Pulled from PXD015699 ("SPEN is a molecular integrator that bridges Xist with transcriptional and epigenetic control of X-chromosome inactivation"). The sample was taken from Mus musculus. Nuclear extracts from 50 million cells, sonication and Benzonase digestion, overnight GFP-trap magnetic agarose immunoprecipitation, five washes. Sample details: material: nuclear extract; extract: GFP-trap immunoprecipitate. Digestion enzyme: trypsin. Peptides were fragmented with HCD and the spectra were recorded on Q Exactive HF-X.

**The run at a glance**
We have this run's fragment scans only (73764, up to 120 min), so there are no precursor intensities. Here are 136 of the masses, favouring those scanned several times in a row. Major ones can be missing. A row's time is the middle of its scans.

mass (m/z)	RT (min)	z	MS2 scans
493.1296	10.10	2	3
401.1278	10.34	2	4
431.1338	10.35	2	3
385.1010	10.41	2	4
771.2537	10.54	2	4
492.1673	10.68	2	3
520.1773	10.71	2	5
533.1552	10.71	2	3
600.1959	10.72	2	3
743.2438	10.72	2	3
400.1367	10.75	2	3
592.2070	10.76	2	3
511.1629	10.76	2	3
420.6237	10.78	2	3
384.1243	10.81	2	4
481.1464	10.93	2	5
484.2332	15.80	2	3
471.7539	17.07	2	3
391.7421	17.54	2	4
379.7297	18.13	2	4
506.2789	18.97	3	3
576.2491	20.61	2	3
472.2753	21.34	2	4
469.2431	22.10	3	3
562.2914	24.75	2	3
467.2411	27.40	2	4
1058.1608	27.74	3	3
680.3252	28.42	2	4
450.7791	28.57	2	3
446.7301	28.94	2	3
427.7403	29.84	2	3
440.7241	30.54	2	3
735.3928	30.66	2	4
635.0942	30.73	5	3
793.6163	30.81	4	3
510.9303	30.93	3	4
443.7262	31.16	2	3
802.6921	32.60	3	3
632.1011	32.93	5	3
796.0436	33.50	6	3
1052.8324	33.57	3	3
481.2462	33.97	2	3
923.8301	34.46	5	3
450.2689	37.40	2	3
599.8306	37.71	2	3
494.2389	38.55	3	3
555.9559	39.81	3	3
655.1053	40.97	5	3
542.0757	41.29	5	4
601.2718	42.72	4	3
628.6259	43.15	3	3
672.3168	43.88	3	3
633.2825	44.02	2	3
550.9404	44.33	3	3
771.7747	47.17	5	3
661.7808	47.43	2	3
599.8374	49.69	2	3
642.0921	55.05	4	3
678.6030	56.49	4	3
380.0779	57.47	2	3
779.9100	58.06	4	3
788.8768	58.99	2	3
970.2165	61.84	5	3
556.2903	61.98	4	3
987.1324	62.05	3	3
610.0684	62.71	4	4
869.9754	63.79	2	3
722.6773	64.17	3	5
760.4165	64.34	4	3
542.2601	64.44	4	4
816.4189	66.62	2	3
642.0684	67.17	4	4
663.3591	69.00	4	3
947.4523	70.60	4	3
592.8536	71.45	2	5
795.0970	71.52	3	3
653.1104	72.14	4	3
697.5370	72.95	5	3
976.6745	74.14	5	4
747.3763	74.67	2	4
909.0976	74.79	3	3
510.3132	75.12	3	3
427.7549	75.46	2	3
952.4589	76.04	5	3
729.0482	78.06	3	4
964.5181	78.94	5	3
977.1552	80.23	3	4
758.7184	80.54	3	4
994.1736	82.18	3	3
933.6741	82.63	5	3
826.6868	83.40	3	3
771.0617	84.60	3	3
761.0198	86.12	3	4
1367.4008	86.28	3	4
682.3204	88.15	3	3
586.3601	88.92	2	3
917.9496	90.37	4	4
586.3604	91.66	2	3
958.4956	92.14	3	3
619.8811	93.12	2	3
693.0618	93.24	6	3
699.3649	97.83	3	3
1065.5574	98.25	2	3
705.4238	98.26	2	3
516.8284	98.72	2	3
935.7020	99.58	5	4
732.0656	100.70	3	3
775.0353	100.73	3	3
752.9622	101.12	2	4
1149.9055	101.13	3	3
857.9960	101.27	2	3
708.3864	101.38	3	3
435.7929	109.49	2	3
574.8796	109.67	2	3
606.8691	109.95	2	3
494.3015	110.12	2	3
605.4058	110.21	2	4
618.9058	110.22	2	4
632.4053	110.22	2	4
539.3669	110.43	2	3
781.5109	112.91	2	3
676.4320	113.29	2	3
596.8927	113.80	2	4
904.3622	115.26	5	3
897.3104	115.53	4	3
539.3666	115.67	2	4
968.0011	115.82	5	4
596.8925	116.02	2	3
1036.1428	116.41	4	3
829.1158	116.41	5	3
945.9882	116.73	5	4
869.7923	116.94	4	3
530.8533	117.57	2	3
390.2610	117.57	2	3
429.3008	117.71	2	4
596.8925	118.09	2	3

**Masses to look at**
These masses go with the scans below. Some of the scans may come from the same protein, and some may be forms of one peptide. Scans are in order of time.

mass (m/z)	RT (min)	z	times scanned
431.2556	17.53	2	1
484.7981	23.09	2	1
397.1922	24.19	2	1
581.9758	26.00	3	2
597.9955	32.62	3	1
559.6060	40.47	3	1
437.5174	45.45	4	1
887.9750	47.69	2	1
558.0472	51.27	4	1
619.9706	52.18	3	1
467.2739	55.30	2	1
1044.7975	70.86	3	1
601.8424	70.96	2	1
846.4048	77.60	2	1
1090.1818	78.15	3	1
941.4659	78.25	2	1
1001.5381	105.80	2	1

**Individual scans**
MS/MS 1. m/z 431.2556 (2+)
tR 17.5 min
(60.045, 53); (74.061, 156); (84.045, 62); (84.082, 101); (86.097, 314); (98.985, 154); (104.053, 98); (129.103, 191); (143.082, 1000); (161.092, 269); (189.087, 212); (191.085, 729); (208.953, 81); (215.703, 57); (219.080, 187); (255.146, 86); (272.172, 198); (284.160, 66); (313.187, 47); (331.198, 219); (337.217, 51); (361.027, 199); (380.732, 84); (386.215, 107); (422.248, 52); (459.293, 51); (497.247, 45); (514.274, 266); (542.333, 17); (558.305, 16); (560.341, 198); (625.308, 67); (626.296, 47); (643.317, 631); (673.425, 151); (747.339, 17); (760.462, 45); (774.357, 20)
Match: TSLTKPSK, firm, 99%
Protein: Sororin (Cdca5, Q9CPY3)
Matched peaks:
60.045: imm. S
74.061: a1+
84.082: imm. K-NH3
86.097: imm. L/I
129.103: y1-H2O+
161.092: a2+
189.087: b2+
284.160: b3-H2O+
313.187: y3-H2O+
331.198: y3+
337.217: y6++
380.732: y7++
422.248: p-H2O++
459.293: y4+
542.333: y5-H2O+
560.341: y5+
673.425: y6+
760.462: y7+
Probably mixed in: SMEQNPR/2 at m/z 431.20, with b2+ 219.080, y2+ 272.172, y3+ 386.215, y4+ 514.274, y5+ 643.317, y6+ 774.357

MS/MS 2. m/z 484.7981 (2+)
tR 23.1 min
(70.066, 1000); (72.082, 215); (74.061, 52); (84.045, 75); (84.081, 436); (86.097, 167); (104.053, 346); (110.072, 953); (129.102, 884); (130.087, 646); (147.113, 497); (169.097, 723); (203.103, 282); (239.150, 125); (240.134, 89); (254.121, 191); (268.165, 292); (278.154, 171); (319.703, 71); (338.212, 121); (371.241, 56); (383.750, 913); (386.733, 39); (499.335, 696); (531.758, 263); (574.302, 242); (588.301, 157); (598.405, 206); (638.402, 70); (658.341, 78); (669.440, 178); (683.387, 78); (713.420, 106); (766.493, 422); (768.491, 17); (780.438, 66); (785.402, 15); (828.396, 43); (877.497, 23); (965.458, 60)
Match: TTPAVPVRK, firm, 99%
Protein: Sororin (Cdca5, Q9CPY3)
Matched peaks:
70.066: imm. P
72.082: imm. V
74.061: a1+
84.081: imm. K-NH3
129.102: y1-H2O+
130.087: y1-NH3+
147.113: y1+
169.097: internal-PA
203.103: b2+
268.165: internal-PAV
383.750: y7++
499.335: y4+
598.405: y5+
669.440: y6+
766.493: y7+

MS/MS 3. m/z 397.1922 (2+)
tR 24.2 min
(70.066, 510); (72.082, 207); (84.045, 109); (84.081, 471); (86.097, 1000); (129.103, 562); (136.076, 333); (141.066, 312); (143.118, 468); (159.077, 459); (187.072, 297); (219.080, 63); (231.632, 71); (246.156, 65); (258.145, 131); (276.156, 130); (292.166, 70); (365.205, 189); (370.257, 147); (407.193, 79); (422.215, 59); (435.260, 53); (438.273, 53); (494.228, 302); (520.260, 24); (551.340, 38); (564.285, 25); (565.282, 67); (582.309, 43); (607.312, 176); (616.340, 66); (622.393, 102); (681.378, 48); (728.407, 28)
Match: GEISMEK, firm, 98%
Protein: Microfibrillar-associated protein 1A (Mfap1a, C0HKD8)
Matched peaks:
84.045: imm. E-H2O
84.081: imm. K-NH3
86.097: imm. L/I
129.103: y1-H2O+
159.077: a2+
187.072: b2+
258.145: y2-H2O+
276.156: y2+
407.193: y3+
494.228: y4+
607.312: y5+

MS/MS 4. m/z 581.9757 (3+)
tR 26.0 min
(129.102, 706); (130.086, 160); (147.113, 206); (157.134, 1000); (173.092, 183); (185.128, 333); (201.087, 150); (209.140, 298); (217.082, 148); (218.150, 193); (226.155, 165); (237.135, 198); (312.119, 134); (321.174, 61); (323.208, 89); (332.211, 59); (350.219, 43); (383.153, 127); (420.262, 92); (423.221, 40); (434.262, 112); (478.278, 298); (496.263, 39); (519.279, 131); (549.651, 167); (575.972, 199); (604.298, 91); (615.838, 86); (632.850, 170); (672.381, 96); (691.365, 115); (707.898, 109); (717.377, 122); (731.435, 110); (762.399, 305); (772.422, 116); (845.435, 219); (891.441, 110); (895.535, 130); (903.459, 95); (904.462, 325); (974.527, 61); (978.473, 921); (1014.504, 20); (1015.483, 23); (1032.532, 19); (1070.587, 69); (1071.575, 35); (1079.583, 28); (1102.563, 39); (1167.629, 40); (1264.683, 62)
Match: EAEALKQKELEQEAK, firm, 99%
Protein: Microfibrillar-associated protein 1A (Mfap1a, C0HKD8)
Matched peaks:
129.102: y1-H2O+
130.086: y1-NH3+
147.113: y1+
173.092: a2+
201.087: b2+
218.150: y2+
312.119: b3-H2O+
383.153: b4-H2O+
575.972: p-H2O+++
604.298: y5+
615.838: y10++
672.381: y11++
707.898: y12++
717.377: y6+
772.422: y13++
Probably mixed in: AISEAQESVTK/2 at m/z 581.80, with b2+ 185.128, y4+ 434.262, y6+ 691.365, y7+ 762.399, y8+ 891.441, y9+ 978.473

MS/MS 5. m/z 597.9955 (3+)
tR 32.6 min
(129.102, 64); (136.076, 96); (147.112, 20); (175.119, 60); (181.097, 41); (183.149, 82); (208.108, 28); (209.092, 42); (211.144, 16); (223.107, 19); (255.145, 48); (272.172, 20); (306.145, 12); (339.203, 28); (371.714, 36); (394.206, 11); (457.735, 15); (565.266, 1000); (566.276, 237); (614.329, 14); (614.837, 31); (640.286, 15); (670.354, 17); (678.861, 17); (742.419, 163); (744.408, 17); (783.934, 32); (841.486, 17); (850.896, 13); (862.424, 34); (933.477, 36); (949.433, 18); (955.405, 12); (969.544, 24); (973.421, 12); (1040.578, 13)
Match: QPPIQSTAGAVPVRNEK, firm, 99%
Protein: Microfibrillar-associated protein 1A (Mfap1a, C0HKD8)
Matched peaks:
129.102: y1-H2O+
147.112: y1+
208.108: b2-H2O+
209.092: b2-NH3+
306.145: b3-NH3+
339.203: internal-PIQ
371.714: y6++
614.837: y12++
670.354: y13-NH3++
678.861: y13++
742.419: y6+
783.934: y15++
841.486: y7+
933.477: b10-H2O+
969.544: y9+
1040.578: y10+

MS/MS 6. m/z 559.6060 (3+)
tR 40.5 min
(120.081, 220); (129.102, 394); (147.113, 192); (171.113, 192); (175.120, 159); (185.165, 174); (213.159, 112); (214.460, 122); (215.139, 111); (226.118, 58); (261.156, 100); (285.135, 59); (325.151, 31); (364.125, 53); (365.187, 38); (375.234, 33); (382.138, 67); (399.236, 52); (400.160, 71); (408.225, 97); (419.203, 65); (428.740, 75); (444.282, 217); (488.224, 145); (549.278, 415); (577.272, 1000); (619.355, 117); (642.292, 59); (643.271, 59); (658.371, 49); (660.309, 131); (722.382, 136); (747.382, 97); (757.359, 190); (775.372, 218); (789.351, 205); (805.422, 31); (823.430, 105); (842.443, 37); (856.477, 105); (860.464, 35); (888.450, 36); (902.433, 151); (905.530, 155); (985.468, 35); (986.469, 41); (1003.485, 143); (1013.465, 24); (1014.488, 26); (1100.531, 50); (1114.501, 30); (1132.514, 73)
Match: RDFSAPTLEDHFNK, firm, 99%
Protein: Microfibrillar-associated protein 1A (Mfap1a, C0HKD8)
Matched peaks:
120.081: imm. F
129.102: y1-H2O+
147.113: y1+
215.139: internal-TL
261.156: y2+
285.135: internal-HF
364.125: internal-EDH-H2O
382.138: internal-EDH
400.160: internal-DHF
408.225: y3+
419.203: b3+
488.224: b4-H2O+
549.278: a5+
577.272: b5+
642.292: y5-H2O+
660.309: y5+
747.382: a7+
757.359: b7-H2O+
775.372: b7+
789.351: y6+
860.464: a8+
888.450: b8+
902.433: y7+
985.468: y8-H2O+
986.469: y8-H2O+ iso1
1003.485: y8+
1100.531: y9+
Probably mixed in: LERPPETPTVDPTVK/3 at m/z 560.31, with b3+ 399.236, y4+ 444.282, b6+ 722.382, b7+ 823.430, y8+ 856.477

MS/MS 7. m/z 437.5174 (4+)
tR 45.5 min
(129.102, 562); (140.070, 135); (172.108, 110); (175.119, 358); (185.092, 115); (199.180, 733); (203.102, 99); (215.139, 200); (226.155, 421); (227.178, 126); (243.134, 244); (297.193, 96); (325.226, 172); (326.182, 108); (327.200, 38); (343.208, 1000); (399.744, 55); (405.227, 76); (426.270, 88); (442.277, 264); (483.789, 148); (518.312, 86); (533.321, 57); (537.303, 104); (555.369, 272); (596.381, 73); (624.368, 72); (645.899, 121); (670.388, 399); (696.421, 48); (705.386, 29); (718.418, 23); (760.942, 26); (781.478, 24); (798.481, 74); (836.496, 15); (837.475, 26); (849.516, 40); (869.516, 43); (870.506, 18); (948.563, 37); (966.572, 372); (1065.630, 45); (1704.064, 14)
Match: LIETPKVPAKDLVPAR, firm, 99%
Protein: Sororin (Cdca5, Q9CPY3)
Matched peaks:
172.108: y3++
175.119: y1+
199.180: a2+
215.139: internal-IE-CO
226.155: internal-PK
227.178: b2+
243.134: internal-IE
297.193: internal-PAK
326.182: y3-NH3+
327.200: internal-TPK
343.208: y3+
399.744: y7++
426.270: internal-TPKV
442.277: y4+
483.789: y9++
533.321: y10++
624.368: internal-PAKDLV
645.899: y12++
670.388: y6+
696.421: y13++
760.942: y14++
781.478: b7+
798.481: y7+
869.516: y8+
948.563: y9-H2O+
966.572: y9+
1065.630: y10+

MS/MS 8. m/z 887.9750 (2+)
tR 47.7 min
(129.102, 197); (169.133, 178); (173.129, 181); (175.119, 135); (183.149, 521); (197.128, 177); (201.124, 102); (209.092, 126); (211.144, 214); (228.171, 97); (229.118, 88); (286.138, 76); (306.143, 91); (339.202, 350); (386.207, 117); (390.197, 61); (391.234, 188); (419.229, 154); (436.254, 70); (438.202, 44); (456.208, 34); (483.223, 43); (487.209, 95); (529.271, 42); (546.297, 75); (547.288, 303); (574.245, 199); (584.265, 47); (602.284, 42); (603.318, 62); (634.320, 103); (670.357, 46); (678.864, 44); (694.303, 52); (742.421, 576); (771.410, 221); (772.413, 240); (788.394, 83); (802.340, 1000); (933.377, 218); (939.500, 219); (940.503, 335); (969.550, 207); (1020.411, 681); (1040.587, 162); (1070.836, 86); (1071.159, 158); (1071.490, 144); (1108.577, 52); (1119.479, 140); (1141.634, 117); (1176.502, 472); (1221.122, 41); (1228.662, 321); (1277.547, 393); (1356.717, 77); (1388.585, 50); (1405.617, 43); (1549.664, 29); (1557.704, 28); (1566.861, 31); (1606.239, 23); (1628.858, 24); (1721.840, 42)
Against scan 5, the neutral mass is about 17.03 Da lighter. Shared peaks include scan 5's y6+, y9+, y10+ and y13++.
Match: [Gln->pyro-Glu]-QPPIQSTAGAVPVRNEK, firm, 99%
Protein: Microfibrillar-associated protein 1A (Mfap1a, C0HKD8)
Matched peaks:
129.102: y1-H2O+
209.092: b2+
306.143: b3+
339.202: internal-PIQ
390.197: y3+
391.234: a4+
419.229: b4+
436.254: internal-PPIQ
529.271: b5-H2O+
546.297: y4+
547.288: b5+
634.320: b6+
670.357: y13-NH3++
678.864: y13++
742.421: y6+
788.394: b8-H2O+
969.550: y9+
1040.587: y10+
1141.634: y11+
1228.662: y12+
1356.717: y13+
1566.861: y15+
1628.858: b16+

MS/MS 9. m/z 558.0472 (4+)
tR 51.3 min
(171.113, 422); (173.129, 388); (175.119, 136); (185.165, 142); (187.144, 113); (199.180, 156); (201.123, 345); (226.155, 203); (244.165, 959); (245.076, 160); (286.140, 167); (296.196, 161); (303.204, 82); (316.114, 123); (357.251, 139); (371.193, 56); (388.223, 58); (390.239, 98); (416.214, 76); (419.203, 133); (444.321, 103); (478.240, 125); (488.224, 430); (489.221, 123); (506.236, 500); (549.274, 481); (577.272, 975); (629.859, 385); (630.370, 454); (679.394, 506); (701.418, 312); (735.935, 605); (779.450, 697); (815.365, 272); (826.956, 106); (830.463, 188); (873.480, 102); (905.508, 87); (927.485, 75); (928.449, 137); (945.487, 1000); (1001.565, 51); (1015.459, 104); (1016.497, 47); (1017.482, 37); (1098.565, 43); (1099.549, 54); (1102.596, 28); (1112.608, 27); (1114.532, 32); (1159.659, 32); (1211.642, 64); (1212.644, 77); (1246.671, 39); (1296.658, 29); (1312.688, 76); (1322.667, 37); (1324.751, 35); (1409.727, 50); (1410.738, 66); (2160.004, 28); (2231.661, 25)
Match: RDFSAPTLEDHFNKTILPK, good, 90%
Protein: Microfibrillar-associated protein 1A (Mfap1a, C0HKD8)
Matched peaks:
226.155: y2-H2O+
244.165: y2+
357.251: y3+
419.203: b3+
478.240: a4+
488.224: b4-H2O+
506.236: b4+
549.274: a5+
577.272: b5+
826.956: y14++
928.449: b16-NH3++

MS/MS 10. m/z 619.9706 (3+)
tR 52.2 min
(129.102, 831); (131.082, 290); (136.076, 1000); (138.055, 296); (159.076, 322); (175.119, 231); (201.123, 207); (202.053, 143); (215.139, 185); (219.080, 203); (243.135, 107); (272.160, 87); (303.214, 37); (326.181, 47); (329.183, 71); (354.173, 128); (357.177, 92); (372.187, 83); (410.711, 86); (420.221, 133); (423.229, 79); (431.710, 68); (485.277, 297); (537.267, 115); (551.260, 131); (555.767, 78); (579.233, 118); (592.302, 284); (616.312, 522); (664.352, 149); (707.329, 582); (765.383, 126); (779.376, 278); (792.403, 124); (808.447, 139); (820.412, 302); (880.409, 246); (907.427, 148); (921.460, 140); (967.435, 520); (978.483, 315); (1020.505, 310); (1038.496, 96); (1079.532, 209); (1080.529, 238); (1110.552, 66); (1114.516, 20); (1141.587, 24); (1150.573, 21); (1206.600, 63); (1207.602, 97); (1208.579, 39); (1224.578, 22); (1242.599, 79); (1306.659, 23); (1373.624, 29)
Match: KGADIMYTGTLDCWRK, firm, 99%
Protein: ADP/ATP translocase 1 (Slc25a4, P48962)
Matched peaks:
129.102: y1-H2O+
131.082: internal-TG-CO
136.076: imm. Y
159.076: internal-TG
215.139: internal-TL
272.160: internal-GTL
303.214: y2+
357.177: internal-GADI
372.187: b4+
410.711: y6++
431.710: b8-H2O++
592.302: y4+
616.312: b6+
707.329: y5+
779.376: b7+
820.412: y6+
921.460: y7+
978.483: y8+
1038.496: b10+
1079.532: y9+
1080.529: y9+ iso1
1224.578: y10-H2O+
1242.599: y10+
1373.624: y11+

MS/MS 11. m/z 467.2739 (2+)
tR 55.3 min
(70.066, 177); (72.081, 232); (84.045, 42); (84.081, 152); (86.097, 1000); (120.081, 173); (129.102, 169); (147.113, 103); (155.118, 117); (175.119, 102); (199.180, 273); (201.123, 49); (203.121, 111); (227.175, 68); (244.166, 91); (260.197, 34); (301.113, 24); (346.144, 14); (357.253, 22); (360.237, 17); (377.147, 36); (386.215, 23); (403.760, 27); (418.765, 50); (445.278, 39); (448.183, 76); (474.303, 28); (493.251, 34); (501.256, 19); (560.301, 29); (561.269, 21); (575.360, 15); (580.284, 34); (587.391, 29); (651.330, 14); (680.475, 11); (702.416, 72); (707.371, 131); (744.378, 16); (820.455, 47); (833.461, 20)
Match: ILFDNAIK, firm, 99%
Protein: Asparagine synthetase [glutamine-hydrolyzing] (Asns, Q61024)
Matched peaks:
84.081: imm. K-NH3
86.097: imm. L/I
120.081: imm. F
129.102: y1-H2O+
147.113: y1+
199.180: a2+
227.175: b2+
260.197: y2+
301.113: internal-DNA
377.147: internal-FDN
445.278: y4+
448.183: internal-FDNA
560.301: y5+
707.371: y6+
820.455: y7+

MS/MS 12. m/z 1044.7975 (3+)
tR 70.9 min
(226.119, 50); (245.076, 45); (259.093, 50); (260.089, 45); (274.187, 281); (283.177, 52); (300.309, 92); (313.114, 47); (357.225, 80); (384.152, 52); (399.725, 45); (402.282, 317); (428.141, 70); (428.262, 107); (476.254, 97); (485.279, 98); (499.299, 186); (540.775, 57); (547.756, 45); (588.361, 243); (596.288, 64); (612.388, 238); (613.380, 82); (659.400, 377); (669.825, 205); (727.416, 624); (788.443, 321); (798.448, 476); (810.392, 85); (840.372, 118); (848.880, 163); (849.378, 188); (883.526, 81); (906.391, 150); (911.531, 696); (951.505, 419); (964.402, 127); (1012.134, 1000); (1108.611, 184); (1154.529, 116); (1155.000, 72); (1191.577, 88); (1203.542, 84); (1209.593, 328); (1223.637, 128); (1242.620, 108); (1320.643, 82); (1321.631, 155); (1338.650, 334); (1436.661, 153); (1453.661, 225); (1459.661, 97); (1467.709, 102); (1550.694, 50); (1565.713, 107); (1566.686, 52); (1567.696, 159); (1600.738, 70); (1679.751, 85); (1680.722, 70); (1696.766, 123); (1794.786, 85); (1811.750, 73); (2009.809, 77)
Match: RSLAALDALNT[Phospho]DDENDEEEYEAWKVR, good, 95%
Protein: Microfibrillar-associated protein 1A (Mfap1a, C0HKD8)
Matched peaks:
245.076: internal-DE
259.093: internal-EE
274.187: y2+
357.225: b3+
399.725: b8++
402.282: y3+
428.262: b4+
476.254: y7++
499.299: b5+
540.775: y8++
588.361: y4+
596.288: y9-H2O++
612.388: b6+
659.400: y5+
669.825: y10++
727.416: b7+
788.443: y6+
798.448: b8+
840.372: b15++
848.880: y13++
849.378: y13++ iso1
906.391: y14++
911.531: b9+
951.505: y7+
1012.134: p-H3PO4+++
1108.611: b11-H3PO4+
1191.577: y9-H2O+
1209.593: y9+
1223.637: b12-H3PO4+
1320.643: y10-H2O+
1321.631: b12+
1338.650: y10+
1436.661: b13+
1453.661: y11+
1467.709: b14-H3PO4+
1550.694: y12-NH3+
1565.713: b14+
1566.686: p++
1567.696: y12+
1679.751: b15+
1696.766: y13+
1794.786: b16+
1811.750: y14+
2009.809: y16-H3PO4+

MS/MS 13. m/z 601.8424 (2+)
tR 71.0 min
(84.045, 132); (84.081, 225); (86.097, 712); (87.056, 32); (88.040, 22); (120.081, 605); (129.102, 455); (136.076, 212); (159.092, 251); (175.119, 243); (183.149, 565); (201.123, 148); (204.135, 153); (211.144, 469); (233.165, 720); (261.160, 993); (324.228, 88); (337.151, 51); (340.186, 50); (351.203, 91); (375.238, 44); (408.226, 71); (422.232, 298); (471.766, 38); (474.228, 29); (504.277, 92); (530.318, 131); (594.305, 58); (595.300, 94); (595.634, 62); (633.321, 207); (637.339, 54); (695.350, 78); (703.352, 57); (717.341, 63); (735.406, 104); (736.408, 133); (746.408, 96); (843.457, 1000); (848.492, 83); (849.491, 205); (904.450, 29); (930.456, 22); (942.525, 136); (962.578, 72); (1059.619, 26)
Match: FLVPIESIER, firm, 99%
Protein: Endonuclease G, mitochondrial (Endog, O08600)
Matched peaks:
84.045: imm. E-H2O
86.097: imm. L/I
120.081: imm. F
175.119: y1+
183.149: internal-PI-CO
201.123: internal-SI
211.144: internal-PI
233.165: a2+
261.160: b2+
340.186: internal-PIE
422.232: y7++
471.766: y8++
504.277: y4+
633.321: y5+
746.408: y6+
843.457: y7+
942.525: y8+

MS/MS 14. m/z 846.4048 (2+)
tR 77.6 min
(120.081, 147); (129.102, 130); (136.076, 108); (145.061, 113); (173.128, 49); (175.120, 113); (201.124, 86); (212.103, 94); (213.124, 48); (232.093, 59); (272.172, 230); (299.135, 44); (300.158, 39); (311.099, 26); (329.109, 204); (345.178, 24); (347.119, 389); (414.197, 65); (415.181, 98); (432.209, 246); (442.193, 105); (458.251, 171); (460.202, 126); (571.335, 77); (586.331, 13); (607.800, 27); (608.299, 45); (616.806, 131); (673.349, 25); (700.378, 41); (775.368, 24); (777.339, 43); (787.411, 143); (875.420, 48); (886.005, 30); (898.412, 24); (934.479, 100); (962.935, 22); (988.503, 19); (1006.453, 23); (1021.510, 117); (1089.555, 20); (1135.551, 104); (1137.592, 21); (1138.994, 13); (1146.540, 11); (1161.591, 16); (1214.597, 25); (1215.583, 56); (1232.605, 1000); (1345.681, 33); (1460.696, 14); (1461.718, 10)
Match: SGSDLPNSFSEIWPR, firm, 99%
Protein: Sororin (Cdca5, Q9CPY3)
Matched peaks:
120.081: imm. F
145.061: b2+
175.120: y1+
212.103: internal-PN
232.093: b3+
272.172: y2+
299.135: internal-PNS
329.109: b4-H2O+
347.119: b4+
432.209: a5+
442.193: b5-H2O+
458.251: y3+
460.202: b5+
571.335: y4+
607.800: y10-H2O++
608.299: y10-NH3++
616.806: y10++
673.349: y11++
700.378: y5+
787.411: y6+
934.479: y7+
1021.510: y8+
1135.551: y9+
1214.597: y10-H2O+
1215.583: y10-NH3+
1232.605: y10+
1345.681: y11+

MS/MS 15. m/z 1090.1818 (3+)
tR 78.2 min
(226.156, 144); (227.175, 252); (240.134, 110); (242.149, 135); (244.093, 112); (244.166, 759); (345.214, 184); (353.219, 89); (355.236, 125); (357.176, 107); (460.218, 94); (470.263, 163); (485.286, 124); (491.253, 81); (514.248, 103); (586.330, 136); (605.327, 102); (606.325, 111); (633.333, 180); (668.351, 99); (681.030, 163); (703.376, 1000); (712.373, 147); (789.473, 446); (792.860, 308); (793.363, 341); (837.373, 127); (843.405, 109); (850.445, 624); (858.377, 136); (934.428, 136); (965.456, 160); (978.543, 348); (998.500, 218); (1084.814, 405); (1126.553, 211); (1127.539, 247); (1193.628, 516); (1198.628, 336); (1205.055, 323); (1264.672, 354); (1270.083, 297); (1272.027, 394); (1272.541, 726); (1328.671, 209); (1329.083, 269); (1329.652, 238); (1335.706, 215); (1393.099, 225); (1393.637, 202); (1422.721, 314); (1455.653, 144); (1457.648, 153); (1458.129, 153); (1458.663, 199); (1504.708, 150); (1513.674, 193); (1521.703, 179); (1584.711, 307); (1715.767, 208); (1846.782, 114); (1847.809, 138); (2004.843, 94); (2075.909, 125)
Match: ILQDYVEHQVDDEMMSAASQKFPFNTPK, firm, 99%
Protein: Asparagine synthetase [glutamine-hydrolyzing] (Asns, Q61024)
Matched peaks:
226.156: y2-H2O+
227.175: b2+
242.149: internal-LQ
244.093: internal-QD
244.166: y2+
345.214: y3+
355.236: b3+
357.176: internal-LQD
460.218: internal-PFNT
470.263: b4+
605.327: a5+
606.325: y5+
633.333: b5+
668.351: y12++
703.376: y6+
792.860: b13++
793.363: b13++ iso1
850.445: y7+
858.377: b14++
978.543: y8+
998.500: b8+
1126.553: b9+
1193.628: y10+
1264.672: y11+
1335.706: y12+
1422.721: y13+
1455.653: b12+
1457.648: y25++
1521.703: y26++
1584.711: b13+
1715.767: b14+
1846.782: b15+
2004.843: b17+
2075.909: b18+

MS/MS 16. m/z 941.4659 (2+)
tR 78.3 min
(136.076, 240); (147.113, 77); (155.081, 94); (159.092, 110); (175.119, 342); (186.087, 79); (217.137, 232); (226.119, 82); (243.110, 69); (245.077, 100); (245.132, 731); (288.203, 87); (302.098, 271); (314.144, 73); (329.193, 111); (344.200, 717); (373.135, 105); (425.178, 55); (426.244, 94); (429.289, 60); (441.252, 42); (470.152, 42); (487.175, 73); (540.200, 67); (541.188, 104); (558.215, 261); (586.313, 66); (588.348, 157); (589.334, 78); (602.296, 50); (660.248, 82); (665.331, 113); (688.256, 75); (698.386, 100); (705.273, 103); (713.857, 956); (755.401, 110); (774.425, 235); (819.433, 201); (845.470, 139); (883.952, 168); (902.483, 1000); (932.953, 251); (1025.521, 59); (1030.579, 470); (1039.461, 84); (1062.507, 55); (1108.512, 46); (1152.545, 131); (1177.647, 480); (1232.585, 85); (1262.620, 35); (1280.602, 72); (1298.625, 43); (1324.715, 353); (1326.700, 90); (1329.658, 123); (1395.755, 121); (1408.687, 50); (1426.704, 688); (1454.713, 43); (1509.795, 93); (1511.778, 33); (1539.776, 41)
Match: DEGANAFFKGAWSNVLR, firm, 99%
Protein: ADP/ATP translocase 1 (Slc25a4, P48962)
Matched peaks:
159.092: imm. W
175.119: y1+
186.087: internal-AN
243.110: internal-GAN
245.077: b2+
288.203: y2+
302.098: b3+
314.144: internal-GANA
373.135: b4+
470.152: b5-NH3+
487.175: b5+
540.200: b6-H2O+
541.188: b6-NH3+
558.215: b6+
588.348: y5+
688.256: b7-NH3+
698.386: y12++
755.401: y13++
774.425: y6+
819.433: y15++
845.470: y7+
883.952: y16++
902.483: y8+
932.953: p-NH3++
1030.579: y9+
1108.512: b11+
1177.647: y10+
1324.715: y11+
1395.755: y12+
1509.795: y13+

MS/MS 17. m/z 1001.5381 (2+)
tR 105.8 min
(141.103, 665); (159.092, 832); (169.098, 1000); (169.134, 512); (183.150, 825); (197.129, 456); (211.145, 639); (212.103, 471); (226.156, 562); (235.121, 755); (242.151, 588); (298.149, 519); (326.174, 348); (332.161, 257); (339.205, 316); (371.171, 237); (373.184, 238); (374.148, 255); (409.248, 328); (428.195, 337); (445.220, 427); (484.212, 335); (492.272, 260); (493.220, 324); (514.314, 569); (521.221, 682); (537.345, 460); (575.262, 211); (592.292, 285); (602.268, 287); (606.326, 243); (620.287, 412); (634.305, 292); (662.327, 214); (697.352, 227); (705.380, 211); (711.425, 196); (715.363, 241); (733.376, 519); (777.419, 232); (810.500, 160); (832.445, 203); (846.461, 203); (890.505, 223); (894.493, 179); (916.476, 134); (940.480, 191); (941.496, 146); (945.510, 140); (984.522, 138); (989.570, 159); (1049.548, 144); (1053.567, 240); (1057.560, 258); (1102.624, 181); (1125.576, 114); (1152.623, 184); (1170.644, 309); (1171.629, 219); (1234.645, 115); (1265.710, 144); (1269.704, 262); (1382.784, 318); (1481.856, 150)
Match: GMGGAFVLVLYDEIKKYV, firm, 99%
Protein: ADP/ATP translocase 1 (Slc25a4, P48962)
Matched peaks:
374.148: b5+
409.248: y3+
521.221: b6+
537.345: y4+
592.292: a7+
602.268: b7-H2O+
620.287: b7+
705.380: a8+
715.363: b8-H2O+
733.376: b8+
832.445: b9+
894.493: y7+
945.510: b10+
1057.560: y8+
1152.623: y9-H2O+
1170.644: y9+
1269.704: y10+
1382.784: y11+
1481.856: y12+

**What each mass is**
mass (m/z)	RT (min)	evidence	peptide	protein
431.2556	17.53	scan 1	TSLTKPSK	Cdca5
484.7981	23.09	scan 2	TTPAVPVRK	Cdca5
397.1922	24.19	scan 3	GEISMEK	Mfap1a
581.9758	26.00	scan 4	EAEALKQKELEQEAK	Mfap1a
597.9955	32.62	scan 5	QPPIQSTAGAVPVRNEK	Mfap1a
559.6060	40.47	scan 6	RDFSAPTLEDHFNK	Mfap1a
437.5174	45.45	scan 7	LIETPKVPAKDLVPAR	Cdca5
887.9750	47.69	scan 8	[Gln->pyro-Glu]-QPPIQSTAGAVPVRNEK	Mfap1a
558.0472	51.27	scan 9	RDFSAPTLEDHFNKTILPK	Mfap1a
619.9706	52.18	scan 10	KGADIMYTGTLDCWRK	Slc25a4
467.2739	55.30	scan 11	ILFDNAIK	Asns
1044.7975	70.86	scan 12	RSLAALDALNT[Phospho]DDENDEEEYEAWKVR	Mfap1a
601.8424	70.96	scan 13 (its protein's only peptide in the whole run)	FLVPIESIER	Endog (rests on one peptide)
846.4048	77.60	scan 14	SGSDLPNSFSEIWPR	Cdca5
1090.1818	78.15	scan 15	ILQDYVEHQVDDEMMSAASQKFPFNTPK	Asns
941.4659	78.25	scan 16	DEGANAFFKGAWSNVLR	Slc25a4
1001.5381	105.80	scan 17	GMGGAFVLVLYDEIKKYV	Slc25a4

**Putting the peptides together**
- Scans 1, 2, 7 and 14: 4 peptides of Sororin (Cdca5, Q9CPY3). These scans cover residues 19-26, 32-55 and 185-200 of its 264 residues.
- Scans 3, 4, 5, 6, 8, 9 and 12: 6 peptides of Microfibrillar-associated protein 1A (Mfap1a, C0HKD8). These scans cover residues 10-33, 216-230, 257-282 and 358-376 of its 439 residues.
- Scans 10, 16 and 17: 3 peptides of ADP/ATP translocase 1 (Slc25a4, P48962). These scans cover residues 245-260 and 264-298 of its 298 residues.
- Scans 11 and 15: 2 peptides of Asparagine synthetase [glutamine-hydrolyzing] (Asns, Q61024). These scans cover residues 237-244 and 484-511 of its 561 residues.